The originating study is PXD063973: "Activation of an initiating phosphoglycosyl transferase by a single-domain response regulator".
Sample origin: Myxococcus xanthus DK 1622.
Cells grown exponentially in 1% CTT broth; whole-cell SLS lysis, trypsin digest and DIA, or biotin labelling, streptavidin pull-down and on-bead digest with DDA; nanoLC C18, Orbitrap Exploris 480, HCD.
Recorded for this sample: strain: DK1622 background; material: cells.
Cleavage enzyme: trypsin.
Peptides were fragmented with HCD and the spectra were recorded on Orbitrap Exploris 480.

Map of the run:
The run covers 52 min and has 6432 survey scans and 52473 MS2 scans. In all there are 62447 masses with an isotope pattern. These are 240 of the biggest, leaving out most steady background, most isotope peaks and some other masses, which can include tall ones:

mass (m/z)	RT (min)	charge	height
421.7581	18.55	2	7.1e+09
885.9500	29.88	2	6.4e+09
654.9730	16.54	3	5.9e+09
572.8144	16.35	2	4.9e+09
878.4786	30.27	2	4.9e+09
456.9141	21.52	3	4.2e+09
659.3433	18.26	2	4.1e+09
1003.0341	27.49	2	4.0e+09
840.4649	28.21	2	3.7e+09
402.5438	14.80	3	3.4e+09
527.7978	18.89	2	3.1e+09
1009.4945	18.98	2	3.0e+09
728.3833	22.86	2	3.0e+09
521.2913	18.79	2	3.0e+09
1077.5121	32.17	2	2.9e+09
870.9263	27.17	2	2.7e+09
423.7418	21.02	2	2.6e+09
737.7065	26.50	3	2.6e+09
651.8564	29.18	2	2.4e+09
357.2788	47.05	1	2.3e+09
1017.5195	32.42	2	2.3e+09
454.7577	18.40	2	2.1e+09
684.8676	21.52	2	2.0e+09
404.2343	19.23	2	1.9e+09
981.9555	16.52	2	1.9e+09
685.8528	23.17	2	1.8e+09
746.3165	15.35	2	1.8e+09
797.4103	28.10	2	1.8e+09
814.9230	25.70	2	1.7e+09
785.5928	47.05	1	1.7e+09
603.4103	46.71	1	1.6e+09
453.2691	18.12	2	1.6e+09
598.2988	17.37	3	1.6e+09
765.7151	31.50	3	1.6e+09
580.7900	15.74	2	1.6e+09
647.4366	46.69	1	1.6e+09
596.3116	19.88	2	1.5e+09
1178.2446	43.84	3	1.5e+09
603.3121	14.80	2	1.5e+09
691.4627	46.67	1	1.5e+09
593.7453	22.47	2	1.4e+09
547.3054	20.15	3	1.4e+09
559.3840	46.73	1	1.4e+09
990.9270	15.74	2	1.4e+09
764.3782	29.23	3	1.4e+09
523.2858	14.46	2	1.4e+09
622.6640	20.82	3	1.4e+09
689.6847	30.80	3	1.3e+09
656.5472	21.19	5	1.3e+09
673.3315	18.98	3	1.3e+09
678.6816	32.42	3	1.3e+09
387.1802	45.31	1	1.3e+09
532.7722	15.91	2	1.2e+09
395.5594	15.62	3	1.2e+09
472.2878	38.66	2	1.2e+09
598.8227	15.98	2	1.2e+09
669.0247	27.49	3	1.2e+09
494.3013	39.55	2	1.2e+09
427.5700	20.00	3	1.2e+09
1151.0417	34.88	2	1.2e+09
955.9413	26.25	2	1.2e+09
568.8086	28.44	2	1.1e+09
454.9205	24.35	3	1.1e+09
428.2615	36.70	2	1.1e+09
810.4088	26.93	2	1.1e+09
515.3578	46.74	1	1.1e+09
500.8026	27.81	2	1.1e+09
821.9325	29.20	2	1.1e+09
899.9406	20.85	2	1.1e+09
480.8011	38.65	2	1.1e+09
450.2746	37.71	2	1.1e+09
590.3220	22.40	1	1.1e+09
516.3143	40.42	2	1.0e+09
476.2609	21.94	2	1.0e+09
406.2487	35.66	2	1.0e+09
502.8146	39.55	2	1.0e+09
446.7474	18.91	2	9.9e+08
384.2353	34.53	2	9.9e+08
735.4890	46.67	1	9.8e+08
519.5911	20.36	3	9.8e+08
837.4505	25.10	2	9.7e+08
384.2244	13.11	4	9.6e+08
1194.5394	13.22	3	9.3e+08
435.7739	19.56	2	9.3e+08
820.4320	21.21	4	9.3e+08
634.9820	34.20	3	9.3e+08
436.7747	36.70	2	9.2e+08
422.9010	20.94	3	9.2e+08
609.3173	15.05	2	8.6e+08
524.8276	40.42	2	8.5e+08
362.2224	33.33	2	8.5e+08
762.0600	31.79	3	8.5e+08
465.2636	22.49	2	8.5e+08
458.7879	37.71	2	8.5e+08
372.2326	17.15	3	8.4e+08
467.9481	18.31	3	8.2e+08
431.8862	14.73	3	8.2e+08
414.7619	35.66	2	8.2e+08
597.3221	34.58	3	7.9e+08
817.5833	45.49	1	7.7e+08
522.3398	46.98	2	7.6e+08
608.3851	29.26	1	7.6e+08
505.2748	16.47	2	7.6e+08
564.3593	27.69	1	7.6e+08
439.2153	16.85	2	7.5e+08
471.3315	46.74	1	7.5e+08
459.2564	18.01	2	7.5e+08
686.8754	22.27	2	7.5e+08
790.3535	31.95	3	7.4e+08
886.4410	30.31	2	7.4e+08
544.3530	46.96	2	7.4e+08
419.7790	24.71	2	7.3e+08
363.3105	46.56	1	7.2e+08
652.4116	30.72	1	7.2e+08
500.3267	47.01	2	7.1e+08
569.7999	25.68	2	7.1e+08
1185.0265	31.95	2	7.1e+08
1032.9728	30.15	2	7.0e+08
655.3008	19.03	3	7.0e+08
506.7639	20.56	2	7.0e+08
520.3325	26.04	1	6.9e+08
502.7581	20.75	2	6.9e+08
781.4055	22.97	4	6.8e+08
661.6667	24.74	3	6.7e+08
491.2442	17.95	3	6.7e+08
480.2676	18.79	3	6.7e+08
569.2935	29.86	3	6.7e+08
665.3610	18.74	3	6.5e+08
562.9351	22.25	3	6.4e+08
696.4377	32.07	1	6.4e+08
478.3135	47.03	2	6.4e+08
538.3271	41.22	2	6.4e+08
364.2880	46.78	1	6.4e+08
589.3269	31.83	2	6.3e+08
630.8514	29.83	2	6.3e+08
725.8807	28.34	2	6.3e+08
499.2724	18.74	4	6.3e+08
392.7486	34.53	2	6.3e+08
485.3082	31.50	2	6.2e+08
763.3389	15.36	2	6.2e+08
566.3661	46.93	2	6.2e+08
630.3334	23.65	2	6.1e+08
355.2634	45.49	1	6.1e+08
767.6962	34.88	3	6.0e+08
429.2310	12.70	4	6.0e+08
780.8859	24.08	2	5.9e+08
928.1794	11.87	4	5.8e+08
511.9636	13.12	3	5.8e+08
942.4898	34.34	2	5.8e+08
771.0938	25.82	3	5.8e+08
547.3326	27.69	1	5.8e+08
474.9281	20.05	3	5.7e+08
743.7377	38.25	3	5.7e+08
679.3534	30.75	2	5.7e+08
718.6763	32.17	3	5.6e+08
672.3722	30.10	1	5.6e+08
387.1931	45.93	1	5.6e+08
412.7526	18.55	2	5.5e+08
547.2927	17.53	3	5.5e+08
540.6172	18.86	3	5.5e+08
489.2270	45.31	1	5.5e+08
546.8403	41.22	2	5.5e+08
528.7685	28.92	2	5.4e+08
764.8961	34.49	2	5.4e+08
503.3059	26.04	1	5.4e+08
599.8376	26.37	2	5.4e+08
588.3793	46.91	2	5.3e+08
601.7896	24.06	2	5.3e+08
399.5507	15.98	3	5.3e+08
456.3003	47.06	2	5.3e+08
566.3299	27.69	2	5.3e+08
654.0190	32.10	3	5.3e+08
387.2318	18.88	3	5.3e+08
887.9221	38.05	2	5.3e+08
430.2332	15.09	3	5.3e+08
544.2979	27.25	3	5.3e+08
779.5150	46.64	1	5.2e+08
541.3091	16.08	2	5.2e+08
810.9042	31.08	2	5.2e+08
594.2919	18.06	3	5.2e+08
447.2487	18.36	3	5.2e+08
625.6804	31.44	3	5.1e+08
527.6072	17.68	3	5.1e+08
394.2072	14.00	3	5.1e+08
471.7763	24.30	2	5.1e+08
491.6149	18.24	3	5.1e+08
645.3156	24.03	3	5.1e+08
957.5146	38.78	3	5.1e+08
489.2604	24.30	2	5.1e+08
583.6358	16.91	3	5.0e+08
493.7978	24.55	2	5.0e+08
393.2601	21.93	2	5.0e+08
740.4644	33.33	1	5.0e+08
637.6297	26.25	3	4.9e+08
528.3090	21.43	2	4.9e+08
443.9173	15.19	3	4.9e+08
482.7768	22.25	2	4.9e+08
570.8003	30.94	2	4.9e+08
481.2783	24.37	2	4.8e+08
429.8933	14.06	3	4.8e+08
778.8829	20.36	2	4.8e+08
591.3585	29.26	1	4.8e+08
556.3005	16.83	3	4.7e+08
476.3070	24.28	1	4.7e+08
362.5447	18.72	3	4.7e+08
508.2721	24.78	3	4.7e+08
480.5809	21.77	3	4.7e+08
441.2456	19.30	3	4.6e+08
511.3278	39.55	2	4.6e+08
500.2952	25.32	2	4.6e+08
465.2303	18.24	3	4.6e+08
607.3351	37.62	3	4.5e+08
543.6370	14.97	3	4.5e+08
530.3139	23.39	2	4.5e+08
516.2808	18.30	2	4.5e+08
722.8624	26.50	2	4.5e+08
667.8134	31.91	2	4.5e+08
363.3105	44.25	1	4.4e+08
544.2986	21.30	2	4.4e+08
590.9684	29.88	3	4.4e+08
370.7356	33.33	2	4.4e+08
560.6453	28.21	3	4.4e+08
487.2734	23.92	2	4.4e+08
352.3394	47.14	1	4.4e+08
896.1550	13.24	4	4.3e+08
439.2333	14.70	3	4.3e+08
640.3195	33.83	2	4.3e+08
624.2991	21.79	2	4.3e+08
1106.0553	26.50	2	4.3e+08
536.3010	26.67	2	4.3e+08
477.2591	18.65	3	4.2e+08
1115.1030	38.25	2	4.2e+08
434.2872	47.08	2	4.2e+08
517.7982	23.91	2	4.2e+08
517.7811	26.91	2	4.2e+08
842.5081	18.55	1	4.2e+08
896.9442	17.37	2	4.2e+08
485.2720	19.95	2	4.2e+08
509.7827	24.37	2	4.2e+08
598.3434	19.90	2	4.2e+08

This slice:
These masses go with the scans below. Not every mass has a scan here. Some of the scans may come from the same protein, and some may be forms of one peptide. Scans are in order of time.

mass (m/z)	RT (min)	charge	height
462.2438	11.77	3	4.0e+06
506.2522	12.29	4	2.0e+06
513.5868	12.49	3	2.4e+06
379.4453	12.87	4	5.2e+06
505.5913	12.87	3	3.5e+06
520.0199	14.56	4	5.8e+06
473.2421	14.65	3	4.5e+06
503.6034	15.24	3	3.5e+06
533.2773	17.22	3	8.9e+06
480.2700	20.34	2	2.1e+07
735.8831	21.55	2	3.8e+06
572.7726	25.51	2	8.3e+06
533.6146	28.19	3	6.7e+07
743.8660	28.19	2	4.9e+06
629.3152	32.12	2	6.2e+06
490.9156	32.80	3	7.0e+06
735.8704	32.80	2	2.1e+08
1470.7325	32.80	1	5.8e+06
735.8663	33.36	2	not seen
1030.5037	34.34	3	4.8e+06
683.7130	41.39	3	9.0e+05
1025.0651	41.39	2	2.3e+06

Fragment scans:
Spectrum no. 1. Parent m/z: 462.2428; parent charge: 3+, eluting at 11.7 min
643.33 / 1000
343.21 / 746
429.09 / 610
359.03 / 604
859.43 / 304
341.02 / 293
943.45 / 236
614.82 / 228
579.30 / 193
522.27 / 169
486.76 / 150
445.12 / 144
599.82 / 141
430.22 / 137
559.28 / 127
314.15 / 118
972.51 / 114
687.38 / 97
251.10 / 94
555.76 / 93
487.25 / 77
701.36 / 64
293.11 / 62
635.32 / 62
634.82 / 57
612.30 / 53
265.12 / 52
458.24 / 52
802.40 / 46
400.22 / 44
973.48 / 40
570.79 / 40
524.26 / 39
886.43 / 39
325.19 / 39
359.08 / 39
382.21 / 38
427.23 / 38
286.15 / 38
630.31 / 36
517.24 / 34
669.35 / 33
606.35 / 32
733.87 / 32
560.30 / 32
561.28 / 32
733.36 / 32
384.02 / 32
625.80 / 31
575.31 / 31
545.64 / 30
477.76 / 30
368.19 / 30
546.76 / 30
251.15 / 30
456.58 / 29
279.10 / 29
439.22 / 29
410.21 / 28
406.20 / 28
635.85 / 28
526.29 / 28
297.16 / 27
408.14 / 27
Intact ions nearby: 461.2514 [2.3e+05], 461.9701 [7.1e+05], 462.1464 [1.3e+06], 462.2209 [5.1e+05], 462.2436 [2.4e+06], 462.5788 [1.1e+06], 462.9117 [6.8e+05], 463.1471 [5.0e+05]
Sequence: VGANALGDKTDPAR
Confidence: 99%
Also possible: nothing close
Source protein: Uncharacterized protein (MXAN_1705, Q1DBL7)
Fragment matches: internal GANA 314.15 | y3 343.21 | y8^2 430.22 | y4 458.24 | y9-H2O^2 477.76 | y9^2 486.76 | y10^2 522.27 | y5 559.28 | b12-H2O^2 561.28 | y11-NH3^2 570.79 | y11^2 579.30 | y12^2 614.82 | y13^2 643.33 | y6 687.38 | y7 802.40 | y8 859.43 | y9 972.51

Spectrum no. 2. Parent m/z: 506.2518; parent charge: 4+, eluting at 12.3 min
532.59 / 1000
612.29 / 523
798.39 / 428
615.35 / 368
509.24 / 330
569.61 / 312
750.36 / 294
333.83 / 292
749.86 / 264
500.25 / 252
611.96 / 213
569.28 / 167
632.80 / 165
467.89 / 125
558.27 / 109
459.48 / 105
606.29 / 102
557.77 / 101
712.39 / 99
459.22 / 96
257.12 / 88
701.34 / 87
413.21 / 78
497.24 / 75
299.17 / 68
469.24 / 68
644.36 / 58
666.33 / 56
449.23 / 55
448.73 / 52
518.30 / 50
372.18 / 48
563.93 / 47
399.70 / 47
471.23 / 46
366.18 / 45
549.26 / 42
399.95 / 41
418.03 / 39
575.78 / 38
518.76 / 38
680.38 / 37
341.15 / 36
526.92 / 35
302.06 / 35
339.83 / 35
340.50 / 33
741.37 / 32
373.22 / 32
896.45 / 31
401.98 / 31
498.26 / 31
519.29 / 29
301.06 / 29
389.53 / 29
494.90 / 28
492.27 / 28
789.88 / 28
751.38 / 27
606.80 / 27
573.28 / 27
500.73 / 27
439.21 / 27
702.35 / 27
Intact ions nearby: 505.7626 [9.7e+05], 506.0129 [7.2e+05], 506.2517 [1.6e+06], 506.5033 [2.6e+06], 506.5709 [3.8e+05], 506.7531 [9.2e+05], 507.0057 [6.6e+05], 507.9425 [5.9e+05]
Sequence: GLQQPPHNNSFSGREPTR
Confidence: 90%
Also possible: nothing close
Source protein: Uncharacterized protein (MXAN_1705, Q1DBL7)
Fragment matches: b3 299.17 | y3 373.22 | y12^3 467.89 | y13^3 500.25 | y9^2 518.76 | y14^3 532.59 | y10^2 575.78 | y11^2 632.80 | y12^2 701.34 | b7-NH3 741.37 | y13^2 749.86 | y13^2+i 750.36 | y14-NH3^2 789.88 | y14^2 798.39

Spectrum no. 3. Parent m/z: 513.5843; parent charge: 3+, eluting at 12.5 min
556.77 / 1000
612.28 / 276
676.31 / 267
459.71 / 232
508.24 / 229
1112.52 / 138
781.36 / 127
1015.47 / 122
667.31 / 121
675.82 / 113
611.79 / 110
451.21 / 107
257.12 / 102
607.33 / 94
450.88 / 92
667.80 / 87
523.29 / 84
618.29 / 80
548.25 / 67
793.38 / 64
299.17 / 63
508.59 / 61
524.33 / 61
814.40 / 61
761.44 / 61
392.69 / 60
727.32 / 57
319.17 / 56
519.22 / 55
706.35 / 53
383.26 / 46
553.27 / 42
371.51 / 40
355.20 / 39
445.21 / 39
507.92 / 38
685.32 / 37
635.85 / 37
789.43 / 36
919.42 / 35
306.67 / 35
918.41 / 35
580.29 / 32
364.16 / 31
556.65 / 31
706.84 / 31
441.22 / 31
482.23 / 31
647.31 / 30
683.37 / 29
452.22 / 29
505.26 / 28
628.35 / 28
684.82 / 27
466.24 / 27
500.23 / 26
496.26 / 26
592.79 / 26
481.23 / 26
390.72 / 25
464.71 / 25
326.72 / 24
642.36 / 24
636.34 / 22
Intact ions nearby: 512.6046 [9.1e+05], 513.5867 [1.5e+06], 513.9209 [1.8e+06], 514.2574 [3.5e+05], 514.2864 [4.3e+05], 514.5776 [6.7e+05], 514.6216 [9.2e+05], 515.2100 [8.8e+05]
Compared with scan 2, the neutral mass is about 483.25 Da lighter. Recurring here: scan 2's b3. Shifted by that mass, divided by the ion's charge: scan 2's y12^2 to 459.71 (y8^2 here), y13^2 to 508.24 (y9^2 here), y14^2 to 556.77 (y10^2 here).
Sequence: GLQQPPHNNSFSGR
Confidence: 99%
Also possible: nothing close
Source protein: Uncharacterized protein (MXAN_1705, Q1DBL7)
Fragment matches: internal QQ 257.12 | b3 299.17 | y3 319.17 | y8^2 459.71 | y4 466.24 | y9^2 508.24 | y10-NH3^2 548.25 | y5 553.27 | y10^2 556.77 | y11-H2O^2 611.79 | y11-NH3^2 612.28 | y6 667.31 | y12-H2O^2 675.82 | y12-NH3^2 676.31 | y12^2 684.82 | y12^2+i 685.32 | y7 781.36 | y8 918.41 | y8+i 919.42 | y9 1015.47 | y10 1112.52
Likely co-fragmented peptide: GHGISQM[Oxidation]PVVGDDGR, 3+, precursor 514.24. Ions: b5 452.22 | y5 519.22 | b6 580.29 | y6 618.29 | b7 727.32 | y8 814.40

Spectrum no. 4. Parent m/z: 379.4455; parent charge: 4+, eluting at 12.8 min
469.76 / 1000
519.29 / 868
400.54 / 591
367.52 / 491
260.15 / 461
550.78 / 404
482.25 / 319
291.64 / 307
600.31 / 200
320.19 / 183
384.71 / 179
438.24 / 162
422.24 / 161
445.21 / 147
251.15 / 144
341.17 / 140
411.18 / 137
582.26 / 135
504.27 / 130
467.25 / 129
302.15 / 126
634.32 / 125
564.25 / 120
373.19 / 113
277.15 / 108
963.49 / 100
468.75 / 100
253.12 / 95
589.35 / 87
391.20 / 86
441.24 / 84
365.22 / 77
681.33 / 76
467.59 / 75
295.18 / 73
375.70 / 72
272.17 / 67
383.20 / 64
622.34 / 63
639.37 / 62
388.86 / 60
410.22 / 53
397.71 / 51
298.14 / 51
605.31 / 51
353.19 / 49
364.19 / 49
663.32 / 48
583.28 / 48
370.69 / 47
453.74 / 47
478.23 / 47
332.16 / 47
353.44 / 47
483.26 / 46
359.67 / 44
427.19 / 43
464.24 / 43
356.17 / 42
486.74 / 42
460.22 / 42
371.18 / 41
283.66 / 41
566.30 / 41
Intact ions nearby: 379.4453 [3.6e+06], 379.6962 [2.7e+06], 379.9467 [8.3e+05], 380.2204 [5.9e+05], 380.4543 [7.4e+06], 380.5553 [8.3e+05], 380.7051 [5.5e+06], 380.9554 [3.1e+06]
Sequence: DSIVHGSGKDPGFAK
Confidence: 99%
Also possible: nothing close
Source protein: Uncharacterized protein (MXAN_1705, Q1DBL7)
Fragment matches: y5^2 260.15 | b3-H2O 298.14 | internal PGF 302.15 | y3 365.22 | y11^3 367.52 | internal PGFA 373.19 | y12^3 400.54 | y8^2 410.22 | y4 422.24 | y13^3 438.24 | y9^2 453.74 | y14^3 467.25 | y10^2 482.25 | y5 519.29 | y11^2 550.78 | y12^2 600.31 | y6 634.32 | y10 963.49

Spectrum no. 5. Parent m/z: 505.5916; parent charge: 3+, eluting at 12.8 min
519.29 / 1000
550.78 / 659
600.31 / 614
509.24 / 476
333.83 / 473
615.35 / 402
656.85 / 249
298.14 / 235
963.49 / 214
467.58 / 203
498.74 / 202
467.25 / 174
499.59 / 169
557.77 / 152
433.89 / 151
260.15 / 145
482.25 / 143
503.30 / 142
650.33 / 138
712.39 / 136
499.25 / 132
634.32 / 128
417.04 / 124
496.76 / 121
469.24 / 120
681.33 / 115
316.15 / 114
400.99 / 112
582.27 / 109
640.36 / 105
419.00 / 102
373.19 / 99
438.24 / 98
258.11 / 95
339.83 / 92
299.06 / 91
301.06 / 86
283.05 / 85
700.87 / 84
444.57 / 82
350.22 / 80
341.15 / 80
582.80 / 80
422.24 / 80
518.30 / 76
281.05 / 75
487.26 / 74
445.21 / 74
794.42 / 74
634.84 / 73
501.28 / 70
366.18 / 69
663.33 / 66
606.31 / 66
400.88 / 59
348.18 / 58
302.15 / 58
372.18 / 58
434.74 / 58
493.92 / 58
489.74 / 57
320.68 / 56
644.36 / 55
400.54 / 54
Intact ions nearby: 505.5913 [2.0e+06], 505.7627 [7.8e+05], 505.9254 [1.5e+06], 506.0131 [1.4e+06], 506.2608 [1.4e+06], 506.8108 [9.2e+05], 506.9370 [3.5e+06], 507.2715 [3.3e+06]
Same neutral mass as scan 4, in a different charge state and at about the same time. Shared peaks include scan 4's y6, y10, y10^2, y11^2, y12^2, y12^3, y13^3 and y14^3.
Sequence: DSIVHGSGKDPGFAK
Confidence: 99%
Also possible: nothing close
Source protein: Uncharacterized protein (MXAN_1705, Q1DBL7)
Fragment matches: y5^2 260.15 | b3-H2O 298.14 | internal PGF 302.15 | b3 316.15 | internal IVH 350.22 | internal PGFA 373.19 | y12^3 400.54 | y12^3+i 400.88 | y4 422.24 | y13^3 438.24 | y14^3 467.25 | y14^3+i 467.58 | y10^2 482.25 | b10-H2O^2 489.74 | b10^2 498.74 | p-H2O^3 499.59 | y5 519.29 | y11^2 550.78 | y12^2 600.31 | y6 634.32 | y13^2 656.85 | y10 963.49

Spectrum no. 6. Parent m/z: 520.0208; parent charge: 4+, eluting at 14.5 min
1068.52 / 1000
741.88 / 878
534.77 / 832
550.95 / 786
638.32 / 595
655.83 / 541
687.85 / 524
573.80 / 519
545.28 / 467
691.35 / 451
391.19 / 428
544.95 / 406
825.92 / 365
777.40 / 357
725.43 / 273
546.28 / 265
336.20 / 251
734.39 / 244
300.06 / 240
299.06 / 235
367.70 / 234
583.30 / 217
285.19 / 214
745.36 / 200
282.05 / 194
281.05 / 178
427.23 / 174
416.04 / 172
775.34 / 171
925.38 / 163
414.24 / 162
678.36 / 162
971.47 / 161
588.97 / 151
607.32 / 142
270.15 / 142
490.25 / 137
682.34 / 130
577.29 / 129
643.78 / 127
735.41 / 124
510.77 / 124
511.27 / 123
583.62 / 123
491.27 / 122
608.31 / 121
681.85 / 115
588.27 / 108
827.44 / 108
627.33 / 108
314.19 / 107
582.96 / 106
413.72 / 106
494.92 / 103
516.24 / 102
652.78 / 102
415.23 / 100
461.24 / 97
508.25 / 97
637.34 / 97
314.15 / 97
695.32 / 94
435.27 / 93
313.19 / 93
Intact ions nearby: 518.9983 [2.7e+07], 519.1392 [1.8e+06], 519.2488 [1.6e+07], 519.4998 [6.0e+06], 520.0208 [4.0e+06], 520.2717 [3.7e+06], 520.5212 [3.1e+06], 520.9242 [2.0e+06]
Sequence: AGALNPATAGGKPPVNDHYAR
Confidence: 99%
Also possible: nothing close
Source protein: Uncharacterized protein (MXAN_1705, Q1DBL7)
Fragment matches: internal PAT 270.15 | a4 285.19 | b4 313.19 | b5 427.23 | y13^3 461.24 | y14^3 494.92 | y9^2 534.77 | y4 546.28 | y16^3 550.95 | y17^3 588.97 | y11^2 627.33 | y12^2 655.83 | b8-H2O 678.36 | y13-H2O^2 682.34 | y13^2 691.35 | y14^2 741.88 | y6 775.34 | y15^2 777.40 | y16^2 825.92 | y8 971.47 | y9 1068.52

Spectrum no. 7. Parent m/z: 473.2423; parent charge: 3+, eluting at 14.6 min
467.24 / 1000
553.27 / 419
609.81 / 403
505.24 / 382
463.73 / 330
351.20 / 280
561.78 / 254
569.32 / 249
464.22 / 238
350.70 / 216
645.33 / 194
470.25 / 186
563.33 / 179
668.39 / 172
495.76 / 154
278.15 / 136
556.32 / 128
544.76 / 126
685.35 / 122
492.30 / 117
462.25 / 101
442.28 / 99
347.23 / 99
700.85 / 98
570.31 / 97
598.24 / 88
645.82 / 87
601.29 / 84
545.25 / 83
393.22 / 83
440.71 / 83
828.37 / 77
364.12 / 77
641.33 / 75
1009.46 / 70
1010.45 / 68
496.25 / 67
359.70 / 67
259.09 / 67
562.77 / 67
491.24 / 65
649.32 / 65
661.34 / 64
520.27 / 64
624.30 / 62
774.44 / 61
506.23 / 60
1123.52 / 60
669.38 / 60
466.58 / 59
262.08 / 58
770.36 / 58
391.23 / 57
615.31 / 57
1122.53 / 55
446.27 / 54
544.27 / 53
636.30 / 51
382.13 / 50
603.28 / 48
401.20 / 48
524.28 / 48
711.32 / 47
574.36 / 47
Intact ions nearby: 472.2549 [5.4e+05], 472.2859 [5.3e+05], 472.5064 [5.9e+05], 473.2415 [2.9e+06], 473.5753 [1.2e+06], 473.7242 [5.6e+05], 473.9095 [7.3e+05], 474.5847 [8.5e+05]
Sequence: QALDRGQEELMK
Confidence: 99%
Also possible: nothing close
Source protein: StkC (MXAN_3476, Q1D6Q1)
Fragment matches: internal EE 259.09 | y2 278.15 | y3 391.23 | b8-H2O^2 440.71 | p-H2O^3 467.24 | y8^2 495.76 | b9-H2O^2 505.24 | y4 520.27 | y9-H2O^2 544.27 | y9-NH3^2 544.76 | y9^2 553.27 | b10-H2O^2 561.78 | y10-NH3^2 601.29 | y10^2 609.81 | b6-NH3 624.30 | b11^2 636.30 | b6 641.33 | y11^2 645.33 | y5 649.32 | b9-H2O 1009.46 | b9-NH3 1010.45 | b10-H2O 1122.53 | b10-NH3 1123.52

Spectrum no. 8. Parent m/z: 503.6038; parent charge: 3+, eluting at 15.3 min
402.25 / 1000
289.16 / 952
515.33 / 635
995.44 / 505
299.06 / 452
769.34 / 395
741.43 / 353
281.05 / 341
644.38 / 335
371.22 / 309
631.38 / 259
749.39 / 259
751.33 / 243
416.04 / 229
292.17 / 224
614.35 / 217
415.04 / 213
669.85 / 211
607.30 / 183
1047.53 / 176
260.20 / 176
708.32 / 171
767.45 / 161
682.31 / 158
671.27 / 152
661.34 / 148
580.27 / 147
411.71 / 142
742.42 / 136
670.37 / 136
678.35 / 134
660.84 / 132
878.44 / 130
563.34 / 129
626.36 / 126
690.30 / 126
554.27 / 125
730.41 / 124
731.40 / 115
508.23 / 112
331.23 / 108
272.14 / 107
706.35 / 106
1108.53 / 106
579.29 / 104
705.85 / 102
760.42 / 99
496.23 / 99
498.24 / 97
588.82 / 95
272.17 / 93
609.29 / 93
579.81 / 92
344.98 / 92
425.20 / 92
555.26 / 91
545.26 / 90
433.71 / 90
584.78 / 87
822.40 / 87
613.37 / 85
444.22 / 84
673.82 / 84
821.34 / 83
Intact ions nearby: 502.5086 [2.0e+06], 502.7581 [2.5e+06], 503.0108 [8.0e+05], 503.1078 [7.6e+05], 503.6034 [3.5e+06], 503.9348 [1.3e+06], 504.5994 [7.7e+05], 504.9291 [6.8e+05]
Sequence: GLYKTDAEQTAALK
Confidence: 99%
Also possible: nothing close
Source protein: Uncharacterized protein (MXAN_1705, Q1DBL7)
Fragment matches: y2 260.20 | y3 331.23 | b10-H2O^2 545.26 | b10^2 554.27 | y11-NH3^2 579.81 | y6-H2O 613.37 | y6-NH3 614.35 | y6 631.38 | y12-H2O^2 660.84 | y12-NH3^2 661.34 | y12^2 669.85 | b6 678.35 | y7-H2O 742.42 | b7 749.39 | y7 760.42 | b8 878.44 | y10 1047.53
Likely co-fragmented peptide: VSEHTQSPEILGGR, 3+, precursor 503.92. Ions: y3 289.16 | y4 402.25 | y5 515.33 | y6 644.38 | y7 741.43 | b7 769.34 | b9 995.44 | b10 1108.53

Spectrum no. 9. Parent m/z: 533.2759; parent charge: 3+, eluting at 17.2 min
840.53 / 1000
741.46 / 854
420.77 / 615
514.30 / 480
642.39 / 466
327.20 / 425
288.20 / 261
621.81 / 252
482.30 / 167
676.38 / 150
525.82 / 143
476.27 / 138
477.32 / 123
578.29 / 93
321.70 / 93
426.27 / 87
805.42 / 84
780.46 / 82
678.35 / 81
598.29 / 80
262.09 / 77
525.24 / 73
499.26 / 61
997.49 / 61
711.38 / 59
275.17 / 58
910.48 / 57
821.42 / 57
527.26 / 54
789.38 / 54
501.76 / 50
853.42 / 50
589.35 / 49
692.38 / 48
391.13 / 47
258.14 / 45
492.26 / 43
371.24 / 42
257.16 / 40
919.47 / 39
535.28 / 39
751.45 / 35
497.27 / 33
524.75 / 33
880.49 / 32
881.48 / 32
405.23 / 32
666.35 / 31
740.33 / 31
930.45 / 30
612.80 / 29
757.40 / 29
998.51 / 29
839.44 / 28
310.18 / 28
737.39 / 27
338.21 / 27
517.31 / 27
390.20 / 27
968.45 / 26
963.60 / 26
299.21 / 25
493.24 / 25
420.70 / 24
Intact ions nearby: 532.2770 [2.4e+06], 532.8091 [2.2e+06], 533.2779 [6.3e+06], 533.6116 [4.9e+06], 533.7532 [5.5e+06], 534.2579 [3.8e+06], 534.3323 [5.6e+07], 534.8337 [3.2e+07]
Sequence: ELISSASAQIAHDQK
Confidence: 90%
Also possible: nothing close
Source protein: Uncharacterized protein (MXAN_1705, Q1DBL7)
Fragment matches: y2-H2O 257.16 | y2-NH3 258.14 | y2 275.17 | b3-H2O 338.21 | y3 390.20 | y9^2 499.26 | y4 527.26 | y11^2 578.29 | y5 598.29 | y12-H2O^2 612.80 | y12^2 621.81 | y13^2 678.35 | y6 711.38 | y7-H2O 821.42 | y7 839.44 | y8 910.48 | y9 997.49
Likely co-fragmented peptide: M[Oxidation]NESIAMVR, 2+, precursor 533.75. Ions: b2 262.09 | b3 391.13 | y3 405.23 | y4 476.27 | y5 589.35 | y6 676.38 | y7 805.42 | y8 919.47

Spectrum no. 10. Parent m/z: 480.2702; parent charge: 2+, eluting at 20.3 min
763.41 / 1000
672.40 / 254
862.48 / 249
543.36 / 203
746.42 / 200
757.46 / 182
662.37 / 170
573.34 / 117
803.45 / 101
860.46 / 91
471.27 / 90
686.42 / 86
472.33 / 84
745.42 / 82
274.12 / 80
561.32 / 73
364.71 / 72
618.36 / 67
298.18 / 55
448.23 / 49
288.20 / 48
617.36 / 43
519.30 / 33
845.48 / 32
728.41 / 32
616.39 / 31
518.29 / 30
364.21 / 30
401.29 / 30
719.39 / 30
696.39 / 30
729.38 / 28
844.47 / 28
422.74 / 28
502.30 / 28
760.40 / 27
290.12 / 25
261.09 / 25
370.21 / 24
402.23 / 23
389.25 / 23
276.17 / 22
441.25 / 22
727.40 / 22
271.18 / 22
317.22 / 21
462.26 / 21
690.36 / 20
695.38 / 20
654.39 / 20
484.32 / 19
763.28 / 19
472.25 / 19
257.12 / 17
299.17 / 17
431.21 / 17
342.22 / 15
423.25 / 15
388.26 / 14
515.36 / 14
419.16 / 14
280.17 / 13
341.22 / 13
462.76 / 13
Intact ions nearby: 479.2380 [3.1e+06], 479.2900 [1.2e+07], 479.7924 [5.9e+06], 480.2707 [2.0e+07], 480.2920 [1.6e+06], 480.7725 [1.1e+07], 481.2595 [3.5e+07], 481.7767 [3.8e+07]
Sequence: AMAIANAIGK
Confidence: 90%
Also possible: PVTTLC[Carbamidomethyl]IR (prob. 5%)
More than one sequence is compatible with the scan.
Source protein: StkC (MXAN_3476, Q1D6Q1)
Fragment matches, taking the likeliest candidate: b3 274.12 | y3 317.22 | y4 388.26 | p-H2O^2 471.27 | y5 502.30 | y6 573.34 | y7 686.42 | y8 757.46
Likely co-fragmented peptide: TGMEAAIIR, 2+, precursor 481.26. Ions: y2 288.20 | b3 290.12 | y3 401.29 | b4 419.16 | y4 472.33 | y5 543.36 | y6 672.40 | y7 803.45 | y8 860.46

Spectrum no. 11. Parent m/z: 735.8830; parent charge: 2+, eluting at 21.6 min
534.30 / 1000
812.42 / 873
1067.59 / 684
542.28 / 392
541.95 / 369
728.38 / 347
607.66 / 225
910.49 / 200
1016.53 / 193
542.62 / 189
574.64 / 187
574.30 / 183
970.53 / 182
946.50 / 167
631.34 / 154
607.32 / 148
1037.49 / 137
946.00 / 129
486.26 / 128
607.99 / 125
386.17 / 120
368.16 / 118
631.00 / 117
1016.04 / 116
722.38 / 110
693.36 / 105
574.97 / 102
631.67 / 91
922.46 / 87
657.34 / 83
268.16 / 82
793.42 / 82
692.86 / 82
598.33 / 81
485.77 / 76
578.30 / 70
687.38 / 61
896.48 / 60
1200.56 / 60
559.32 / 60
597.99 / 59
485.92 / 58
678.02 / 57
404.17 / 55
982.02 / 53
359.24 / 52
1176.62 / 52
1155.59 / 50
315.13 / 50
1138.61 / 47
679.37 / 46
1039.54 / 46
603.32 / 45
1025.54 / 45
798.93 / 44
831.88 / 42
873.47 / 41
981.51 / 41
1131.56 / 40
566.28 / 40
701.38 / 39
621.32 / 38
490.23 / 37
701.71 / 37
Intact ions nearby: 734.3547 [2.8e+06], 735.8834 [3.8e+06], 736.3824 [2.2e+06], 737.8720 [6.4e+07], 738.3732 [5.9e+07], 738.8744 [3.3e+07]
Sequence: STGSAPPSVVNDLAR
Confidence: 90%
Also possible: nothing close
Source protein: Uncharacterized protein (MXAN_1705, Q1DBL7)
Fragment matches: b4-H2O 315.13 | y3 359.24 | b5-H2O 386.17 | b5 404.17 | y9^2 485.77 | y10^2 534.30 | y6 687.38 | y8 873.47 | y9 970.53 | y10 1067.59 | y11 1138.61

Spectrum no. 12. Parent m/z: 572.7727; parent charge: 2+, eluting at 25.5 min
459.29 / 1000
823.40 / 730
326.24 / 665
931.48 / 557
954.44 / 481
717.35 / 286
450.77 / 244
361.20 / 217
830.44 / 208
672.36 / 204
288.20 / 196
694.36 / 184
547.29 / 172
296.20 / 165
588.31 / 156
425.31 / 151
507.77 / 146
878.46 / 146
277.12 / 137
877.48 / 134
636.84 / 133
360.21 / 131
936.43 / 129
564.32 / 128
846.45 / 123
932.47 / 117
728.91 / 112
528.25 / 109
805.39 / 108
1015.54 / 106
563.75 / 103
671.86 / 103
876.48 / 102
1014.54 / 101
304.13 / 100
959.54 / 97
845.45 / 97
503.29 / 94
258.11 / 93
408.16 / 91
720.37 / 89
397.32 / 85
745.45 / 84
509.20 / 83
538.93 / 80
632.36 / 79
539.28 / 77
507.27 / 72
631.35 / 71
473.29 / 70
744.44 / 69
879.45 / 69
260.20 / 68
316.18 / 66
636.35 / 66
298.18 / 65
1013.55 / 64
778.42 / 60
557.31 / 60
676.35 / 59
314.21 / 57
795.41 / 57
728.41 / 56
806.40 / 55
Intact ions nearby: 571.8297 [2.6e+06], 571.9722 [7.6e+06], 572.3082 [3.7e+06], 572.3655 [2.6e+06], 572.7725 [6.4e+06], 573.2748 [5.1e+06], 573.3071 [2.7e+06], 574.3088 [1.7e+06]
Sequence: KSVTMFEMTA
Confidence: 99%
Also possible: nothing close
Source protein: DNA topoisomerase domain protein (MXAN_1532, Q1DC39)
Fragment matches: b3-NH3 298.18 | y3-H2O 304.13 | internal MFE 408.16 | internal TMFE 509.20 | b9^2 528.25 | b5 547.29 | b6-H2O 676.35 | b6 694.36 | a7 795.41 | b7-H2O 805.39 | b7 823.40 | b8-H2O 936.43 | b8 954.44

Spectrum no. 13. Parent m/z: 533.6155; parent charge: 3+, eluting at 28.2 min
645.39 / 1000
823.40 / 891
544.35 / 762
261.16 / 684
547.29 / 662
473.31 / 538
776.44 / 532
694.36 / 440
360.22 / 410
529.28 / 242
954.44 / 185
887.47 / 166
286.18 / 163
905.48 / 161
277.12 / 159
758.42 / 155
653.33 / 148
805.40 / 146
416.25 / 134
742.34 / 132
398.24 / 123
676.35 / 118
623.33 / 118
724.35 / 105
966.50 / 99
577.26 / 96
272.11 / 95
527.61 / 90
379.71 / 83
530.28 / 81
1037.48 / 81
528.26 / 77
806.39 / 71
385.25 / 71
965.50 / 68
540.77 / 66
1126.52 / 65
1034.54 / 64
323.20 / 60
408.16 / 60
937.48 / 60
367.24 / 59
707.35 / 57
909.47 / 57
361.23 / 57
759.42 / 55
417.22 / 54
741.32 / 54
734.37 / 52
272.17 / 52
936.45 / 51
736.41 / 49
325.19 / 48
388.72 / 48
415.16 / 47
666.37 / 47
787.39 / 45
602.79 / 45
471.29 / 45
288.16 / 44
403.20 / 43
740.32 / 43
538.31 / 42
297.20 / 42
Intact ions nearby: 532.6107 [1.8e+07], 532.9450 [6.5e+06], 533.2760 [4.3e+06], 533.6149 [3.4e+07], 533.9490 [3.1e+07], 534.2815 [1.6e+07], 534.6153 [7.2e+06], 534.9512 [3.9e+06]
Compared with scan 12, this peptide measures about 454.29 Da heavier. Shared peaks include scan 12's b5, b6, b7 and b8.
Sequence: KSVTMFEMTALVNK
Confidence: 99%
Also possible: nothing close
Source protein: DNA topoisomerase domain protein (MXAN_1532, Q1DC39)
Fragment matches: y2 261.16 | internal FE 277.12 | internal TAL 286.18 | internal SVT 288.16 | b3-H2O 297.20 | y6^2 323.20 | y3 360.22 | y7-H2O^2 379.71 | internal TALV 385.25 | y7^2 388.72 | b4-H2O 398.24 | b7-H2O^2 403.20 | internal MFE 408.16 | b4 416.25 | internal MTAL 417.22 | y4 473.31 | p-H2O^3 527.61 | b5-H2O 529.28 | y5 544.35 | b5 547.29 | y6 645.39 | a6 666.37 | b6-H2O 676.35 | b6 694.36 | y7-H2O 758.42 | y7 776.44 | b7-H2O 805.40 | b7 823.40 | y8-H2O 887.47 | y8 905.48 | b8 954.44 | y9-H2O 1034.54 | b9-H2O 1037.48 | b10 1126.52

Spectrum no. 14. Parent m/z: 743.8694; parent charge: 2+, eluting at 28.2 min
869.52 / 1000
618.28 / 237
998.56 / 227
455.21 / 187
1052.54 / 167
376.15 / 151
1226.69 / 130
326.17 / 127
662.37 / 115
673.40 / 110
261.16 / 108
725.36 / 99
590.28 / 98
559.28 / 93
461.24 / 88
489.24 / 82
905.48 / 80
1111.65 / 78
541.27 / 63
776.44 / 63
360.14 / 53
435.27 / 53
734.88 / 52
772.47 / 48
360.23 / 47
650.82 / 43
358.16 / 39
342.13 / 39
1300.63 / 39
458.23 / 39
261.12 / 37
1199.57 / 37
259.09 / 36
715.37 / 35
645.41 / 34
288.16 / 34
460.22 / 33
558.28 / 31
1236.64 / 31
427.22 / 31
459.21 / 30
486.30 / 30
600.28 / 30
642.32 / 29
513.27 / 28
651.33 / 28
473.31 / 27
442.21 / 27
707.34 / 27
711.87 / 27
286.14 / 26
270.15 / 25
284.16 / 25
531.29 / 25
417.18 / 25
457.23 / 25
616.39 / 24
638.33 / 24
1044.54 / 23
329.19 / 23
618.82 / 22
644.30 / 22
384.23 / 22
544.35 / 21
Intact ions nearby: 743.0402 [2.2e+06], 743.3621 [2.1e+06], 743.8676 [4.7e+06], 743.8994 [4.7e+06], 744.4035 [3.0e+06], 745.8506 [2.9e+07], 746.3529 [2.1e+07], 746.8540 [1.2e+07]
Relative to scan 13, this peptide measures about 112.10 Da lighter. The peaks in common include that scan's y2, y3, y4, y5, y7 and y8.
Sequence: SVTM[Oxidation]FEMTALVNK
Confidence: 99%
Also possible: nothing close
Source protein: DNA topoisomerase domain protein (MXAN_1532, Q1DC39)
Fragment matches: y2 261.16 | b3-H2O 270.15 | b3 288.16 | y3 360.23 | b4-H2O 417.18 | y4 473.31 | y5 544.35 | y10^2 600.28 | y11-CH4SO^2 618.82 | y11-NH3^2 642.32 | y11^2 650.82 | p-CH4SO^2 711.87 | y7 776.44 | y8 905.48 | y9 1052.54 | y10 1199.57 | y11-CH4SO 1236.64 | y11 1300.63
Likely co-fragmented peptide: YPDLEPVGGALTVR, 2+, precursor 743.90. Ions: b2 261.12 | b3 376.15 | b4 489.24 | b5 618.28 | y7 673.40 | y8 772.47 | y9 869.52 | y10 998.56 | y11 1111.65

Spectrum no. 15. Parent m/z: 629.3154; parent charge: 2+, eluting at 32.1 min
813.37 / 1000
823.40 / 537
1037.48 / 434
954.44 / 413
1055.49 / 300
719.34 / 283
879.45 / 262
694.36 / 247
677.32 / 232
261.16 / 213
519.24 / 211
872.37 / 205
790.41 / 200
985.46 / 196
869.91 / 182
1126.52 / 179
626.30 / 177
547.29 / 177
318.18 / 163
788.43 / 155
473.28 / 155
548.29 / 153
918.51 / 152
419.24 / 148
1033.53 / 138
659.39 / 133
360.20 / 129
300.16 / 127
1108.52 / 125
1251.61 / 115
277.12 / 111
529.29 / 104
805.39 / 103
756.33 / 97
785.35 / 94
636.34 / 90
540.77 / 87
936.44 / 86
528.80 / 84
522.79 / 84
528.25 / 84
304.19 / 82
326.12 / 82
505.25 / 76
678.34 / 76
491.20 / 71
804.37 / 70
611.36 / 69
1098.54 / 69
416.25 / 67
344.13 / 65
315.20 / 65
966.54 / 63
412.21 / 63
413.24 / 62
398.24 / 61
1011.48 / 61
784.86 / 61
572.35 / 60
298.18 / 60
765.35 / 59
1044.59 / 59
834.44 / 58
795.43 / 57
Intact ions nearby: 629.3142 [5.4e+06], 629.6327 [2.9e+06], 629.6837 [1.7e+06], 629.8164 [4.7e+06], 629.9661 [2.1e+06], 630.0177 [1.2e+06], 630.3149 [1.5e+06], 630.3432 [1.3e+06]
Relative to scan 12, this peptide measures about 113.09 Da heavier. The peaks in common include scan 12's b5, b6, b7, b8 and b9^2.
Sequence: KSVTMFEMTAL
Confidence: 99%
Also possible: nothing close
Source protein: DNA topoisomerase domain protein (MXAN_1532, Q1DC39)
Fragment matches: b3-NH3 298.18 | y3 304.19 | b3 315.20 | b4-H2O 398.24 | b7^2 412.21 | b4 416.25 | b9-H2O^2 519.24 | b9^2 528.25 | b5 547.29 | b6 694.36 | b7-H2O 805.39 | b7 823.40 | b8-H2O 936.44 | b8 954.44 | b9-H2O 1037.48 | b9 1055.49 | b10-H2O 1108.52 | b10 1126.52

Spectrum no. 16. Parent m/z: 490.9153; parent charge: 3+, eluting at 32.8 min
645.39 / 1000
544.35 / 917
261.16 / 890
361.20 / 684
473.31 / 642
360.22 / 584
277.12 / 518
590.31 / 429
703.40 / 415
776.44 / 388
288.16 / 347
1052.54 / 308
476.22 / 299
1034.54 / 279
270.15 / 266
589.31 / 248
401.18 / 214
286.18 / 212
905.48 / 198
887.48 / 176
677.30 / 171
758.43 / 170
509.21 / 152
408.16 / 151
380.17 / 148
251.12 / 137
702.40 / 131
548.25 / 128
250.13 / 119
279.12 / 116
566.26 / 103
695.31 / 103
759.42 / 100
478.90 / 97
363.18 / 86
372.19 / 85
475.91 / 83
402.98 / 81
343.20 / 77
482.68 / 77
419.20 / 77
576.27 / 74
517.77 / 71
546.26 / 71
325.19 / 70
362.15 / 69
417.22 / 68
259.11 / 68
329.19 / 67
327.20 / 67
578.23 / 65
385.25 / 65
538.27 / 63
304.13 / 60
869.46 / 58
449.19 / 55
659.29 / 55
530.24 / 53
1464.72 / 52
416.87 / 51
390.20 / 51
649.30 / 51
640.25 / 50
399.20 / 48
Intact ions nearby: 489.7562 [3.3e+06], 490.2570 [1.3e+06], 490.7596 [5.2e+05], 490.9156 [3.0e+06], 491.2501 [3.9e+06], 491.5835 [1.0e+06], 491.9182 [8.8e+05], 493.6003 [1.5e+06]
Relative to scan 14, this peptide measures about 16.00 Da lighter. Recurring here: scan 14's b3, y2, y3, y4, y5, y7, y8 and y9.
Sequence: SVTMFEMTALVNK
Confidence: 99%
Also possible: nothing close
Source protein: DNA topoisomerase domain protein (MXAN_1532, Q1DC39)
Fragment matches: internal MF-CO 251.12 | internal FE-H2O 259.11 | y2 261.16 | b3-H2O 270.15 | internal FE 277.12 | internal MF 279.12 | internal TAL 286.18 | b3 288.16 | internal MTA 304.13 | internal LVN 327.20 | y3-NH3 343.20 | y3 360.22 | internal TMF 380.17 | internal TALV 385.25 | b4-H2O 401.18 | internal MFE 408.16 | internal MTAL 417.22 | b4 419.20 | y4 473.31 | internal TMFE 509.21 | y9-H2O^2 517.77 | y5 544.35 | b5-H2O 548.25 | b5 566.26 | y6 645.39 | b6-H2O 677.30 | b6 695.31 | y7-H2O 758.43 | y7 776.44 | y8 905.48 | y9-H2O 1034.54 | y9 1052.54

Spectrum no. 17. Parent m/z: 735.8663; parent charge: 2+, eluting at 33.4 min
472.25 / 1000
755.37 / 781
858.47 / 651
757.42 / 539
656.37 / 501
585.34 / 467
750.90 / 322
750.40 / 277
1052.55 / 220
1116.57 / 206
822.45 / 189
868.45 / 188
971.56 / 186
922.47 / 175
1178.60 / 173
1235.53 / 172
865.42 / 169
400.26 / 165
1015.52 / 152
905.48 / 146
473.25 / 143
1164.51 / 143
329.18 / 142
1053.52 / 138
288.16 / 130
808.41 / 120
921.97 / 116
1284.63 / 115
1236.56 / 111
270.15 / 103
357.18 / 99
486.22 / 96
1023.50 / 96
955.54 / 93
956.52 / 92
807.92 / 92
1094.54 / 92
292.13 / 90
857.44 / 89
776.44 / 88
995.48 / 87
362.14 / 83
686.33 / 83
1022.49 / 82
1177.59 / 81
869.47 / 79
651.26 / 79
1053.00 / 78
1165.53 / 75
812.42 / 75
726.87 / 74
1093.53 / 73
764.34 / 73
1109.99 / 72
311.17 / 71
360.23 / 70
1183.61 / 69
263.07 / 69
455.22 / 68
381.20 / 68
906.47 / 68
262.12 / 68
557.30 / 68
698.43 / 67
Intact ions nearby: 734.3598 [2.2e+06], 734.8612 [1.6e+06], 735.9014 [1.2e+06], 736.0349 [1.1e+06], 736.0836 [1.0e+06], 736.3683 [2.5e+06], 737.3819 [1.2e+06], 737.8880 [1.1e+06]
The same neutral mass as scan 16, at another charge. Shared peaks include scan 16's b3, y3, y7, y8 and y9.
Sequence: SVTMFEMTALVNK
Confidence: 90%
Also possible: nothing close
Source protein: DNA topoisomerase domain protein (MXAN_1532, Q1DC39)
Fragment matches: b3-H2O 270.15 | b3 288.16 | y3 360.23 | p-H2O^2 726.87 | y7 776.44 | y8 905.48 | y9 1052.55 | b10-H2O 1093.53 | y11 1284.63

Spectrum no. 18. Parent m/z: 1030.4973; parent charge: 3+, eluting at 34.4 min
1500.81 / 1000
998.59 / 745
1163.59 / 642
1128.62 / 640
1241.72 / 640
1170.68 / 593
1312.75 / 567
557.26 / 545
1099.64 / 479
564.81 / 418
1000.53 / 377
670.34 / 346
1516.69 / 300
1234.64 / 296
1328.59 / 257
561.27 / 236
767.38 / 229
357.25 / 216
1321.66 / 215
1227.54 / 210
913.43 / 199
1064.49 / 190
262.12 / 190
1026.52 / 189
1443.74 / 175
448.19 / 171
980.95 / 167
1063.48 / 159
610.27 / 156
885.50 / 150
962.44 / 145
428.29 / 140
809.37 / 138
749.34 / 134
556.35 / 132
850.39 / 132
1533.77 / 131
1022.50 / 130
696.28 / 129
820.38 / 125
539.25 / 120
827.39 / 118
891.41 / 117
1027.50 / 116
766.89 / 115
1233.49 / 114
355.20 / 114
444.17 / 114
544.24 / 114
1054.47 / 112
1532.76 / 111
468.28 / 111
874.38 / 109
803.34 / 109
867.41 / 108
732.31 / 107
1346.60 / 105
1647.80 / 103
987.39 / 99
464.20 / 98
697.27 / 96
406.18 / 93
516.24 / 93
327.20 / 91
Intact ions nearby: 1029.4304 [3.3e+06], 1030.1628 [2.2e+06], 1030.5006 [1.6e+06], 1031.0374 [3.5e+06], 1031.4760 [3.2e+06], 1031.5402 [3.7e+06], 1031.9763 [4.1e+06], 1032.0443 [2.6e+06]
Sequence: SDPSGIINELTNNSGGPNSAYDDTLQALPK as its M+1 isotope
Confidence: 95%
Also possible: nothing close
Source protein: Uncharacterized protein (MXAN_1705, Q1DBL7)
Fragment matches: internal PSGI 355.20 | y3 357.25 | y4 428.29 | b5 444.17 | internal PSGII 468.28 | b6-H2O 539.25 | y5 556.35 | b6 557.26 | b7 670.34 | y14^2 766.89 | y17^2 867.41 | y8 885.50 | b9 913.43 | y9 1000.53 | b10 1026.52 | y10 1163.59 | y11 1234.64 | y12 1321.66 | y14 1532.76 | y14+i 1533.77

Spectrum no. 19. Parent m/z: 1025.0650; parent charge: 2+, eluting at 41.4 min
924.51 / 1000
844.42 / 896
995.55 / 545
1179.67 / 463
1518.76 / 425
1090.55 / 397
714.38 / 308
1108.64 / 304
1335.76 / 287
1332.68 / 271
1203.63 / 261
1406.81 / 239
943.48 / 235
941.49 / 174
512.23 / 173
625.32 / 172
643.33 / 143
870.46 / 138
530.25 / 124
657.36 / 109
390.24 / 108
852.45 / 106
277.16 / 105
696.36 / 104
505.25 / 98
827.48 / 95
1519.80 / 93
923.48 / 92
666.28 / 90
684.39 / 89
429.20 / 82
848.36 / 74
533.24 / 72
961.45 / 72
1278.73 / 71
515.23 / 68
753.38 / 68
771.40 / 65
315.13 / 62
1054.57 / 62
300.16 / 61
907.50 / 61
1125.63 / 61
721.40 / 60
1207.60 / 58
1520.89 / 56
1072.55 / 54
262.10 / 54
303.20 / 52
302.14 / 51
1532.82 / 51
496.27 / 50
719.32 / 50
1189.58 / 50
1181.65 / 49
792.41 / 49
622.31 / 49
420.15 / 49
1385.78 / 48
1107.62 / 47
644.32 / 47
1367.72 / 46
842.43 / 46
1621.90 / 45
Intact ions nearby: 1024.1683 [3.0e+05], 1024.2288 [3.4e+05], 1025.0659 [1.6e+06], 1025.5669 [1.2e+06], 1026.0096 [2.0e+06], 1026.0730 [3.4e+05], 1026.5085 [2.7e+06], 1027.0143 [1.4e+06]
Sequence: DLAETIAGVALAPLGPAGEVGK
Confidence: 99%
Also possible: nothing close
Source protein: Uncharacterized protein (MXAN_1705, Q1DBL7)
Fragment matches: b3 300.16 | internal AET 302.14 | y3 303.20 | b4 429.20 | b5-H2O 512.23 | b5 530.25 | b6-H2O 625.32 | b6 643.33 | y7 657.36 | b7-H2O 696.36 | b7 714.38 | b8-H2O 753.38 | b8 771.40 | b9-H2O 852.45 | b9 870.46 | y10-NH3 907.50 | b10-H2O 923.48 | y10 924.51 | b10 941.49 | y11 995.55 | b11 1054.57 | b12-H2O 1107.62 | y12 1108.64 | b12 1125.63 | y13 1179.67 | y14 1278.73 | b14 1335.76 | y16 1406.81
Likely co-fragmented peptide: MGSSGIWELFVPEVGEGTR, 2+, precursor 1026.00. Ions: b5 420.15 | b6 533.24 | b7 719.32 | y8 844.42 | b8 848.36 | y9 943.48 | b9 961.45 | y10 1090.55 | y11 1203.63 | y12 1332.68 | y13 1518.76

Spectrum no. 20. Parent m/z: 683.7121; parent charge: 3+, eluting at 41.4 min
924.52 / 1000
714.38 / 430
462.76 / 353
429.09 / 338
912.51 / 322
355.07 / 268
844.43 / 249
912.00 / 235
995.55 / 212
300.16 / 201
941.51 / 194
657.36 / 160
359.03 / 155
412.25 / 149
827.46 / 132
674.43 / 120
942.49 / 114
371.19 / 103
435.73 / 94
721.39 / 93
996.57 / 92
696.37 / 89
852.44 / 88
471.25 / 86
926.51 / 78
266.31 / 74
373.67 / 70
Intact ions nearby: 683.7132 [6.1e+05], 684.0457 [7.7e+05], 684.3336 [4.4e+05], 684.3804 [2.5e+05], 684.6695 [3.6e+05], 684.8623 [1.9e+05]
Same neutral mass as scan 19, at another charge and at about the same time. Recurring here: that scan's b3, b10, y7, y10 and y11.
Sequence: DLAETIAGVALAPLGPAGEVGK
Confidence: 90%
Also possible: nothing close
Source protein: Uncharacterized protein (MXAN_1705, Q1DBL7)
Fragment matches: b3 300.16 | y10^2 462.76 | y5-H2O 471.25 | y7 657.36 | y8-H2O 696.37 | y8 714.38 | y9 827.46 | b9-H2O 852.44 | y10 924.52 | b10 941.51 | y11 995.55

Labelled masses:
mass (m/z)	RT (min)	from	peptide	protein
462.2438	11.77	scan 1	VGANALGDKTDPAR	Uncharacterized protein (Q1DBL7)
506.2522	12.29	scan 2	GLQQPPHNNSFSGREPTR	Uncharacterized protein (Q1DBL7)
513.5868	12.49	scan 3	GLQQPPHNNSFSGR	Uncharacterized protein (Q1DBL7)
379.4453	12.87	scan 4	DSIVHGSGKDPGFAK	Uncharacterized protein (Q1DBL7)
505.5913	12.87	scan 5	DSIVHGSGKDPGFAK	Uncharacterized protein (Q1DBL7)
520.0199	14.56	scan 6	AGALNPATAGGKPPVNDHYAR	Uncharacterized protein (Q1DBL7)
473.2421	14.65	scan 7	QALDRGQEELMK	StkC (Q1D6Q1)
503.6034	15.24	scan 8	GLYKTDAEQTAALK	Uncharacterized protein (Q1DBL7)
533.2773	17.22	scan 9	ELISSASAQIAHDQK	Uncharacterized protein (Q1DBL7)
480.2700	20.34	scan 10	AMAIANAIGK	StkC (Q1D6Q1)
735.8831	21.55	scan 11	STGSAPPSVVNDLAR	Uncharacterized protein (Q1DBL7)
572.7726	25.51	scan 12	KSVTMFEMTA	DNA topoisomerase domain protein (Q1DC39)
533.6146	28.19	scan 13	KSVTMFEMTALVNK	DNA topoisomerase domain protein (Q1DC39)
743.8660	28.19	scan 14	SVTM[Oxidation]FEMTALVNK	DNA topoisomerase domain protein (Q1DC39)
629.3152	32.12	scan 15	KSVTMFEMTAL	DNA topoisomerase domain protein (Q1DC39)
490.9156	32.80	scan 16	SVTMFEMTALVNK	DNA topoisomerase domain protein (Q1DC39)
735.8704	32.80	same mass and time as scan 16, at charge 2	SVTMFEMTALVNK	DNA topoisomerase domain protein (Q1DC39)
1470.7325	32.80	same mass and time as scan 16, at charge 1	SVTMFEMTALVNK	DNA topoisomerase domain protein (Q1DC39)
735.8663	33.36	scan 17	SVTMFEMTALVNK	DNA topoisomerase domain protein (Q1DC39)
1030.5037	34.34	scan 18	SDPSGIINELTNNSGGPNSAYDDTLQALPK as its M+1 isotope	Uncharacterized protein (Q1DBL7)
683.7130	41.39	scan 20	DLAETIAGVALAPLGPAGEVGK	Uncharacterized protein (Q1DBL7)
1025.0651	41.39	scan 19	DLAETIAGVALAPLGPAGEVGK	Uncharacterized protein (Q1DBL7)

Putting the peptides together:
- Scans 1, 2, 3, 4, 5, 6, 8, 9, 11, 18, 19 and 20: 10 peptides of Uncharacterized protein (MXAN_1705, Q1DBL7). These scans cover residues 149-177, 182-196, 272-289, 319-332, 345-374, 378-392, 404-424 and 453-474 of its 556 residues.
- Scans 7 and 10: 2 peptides of StkC (MXAN_3476, Q1D6Q1). These scans cover residues 29-38 and 44-55 of its 89 residues.
- Scans 12, 13, 14, 15, 16 and 17: 4 peptides of DNA topoisomerase domain protein (MXAN_1532, Q1DC39). These scans cover residues 89-102 of its 105 residues.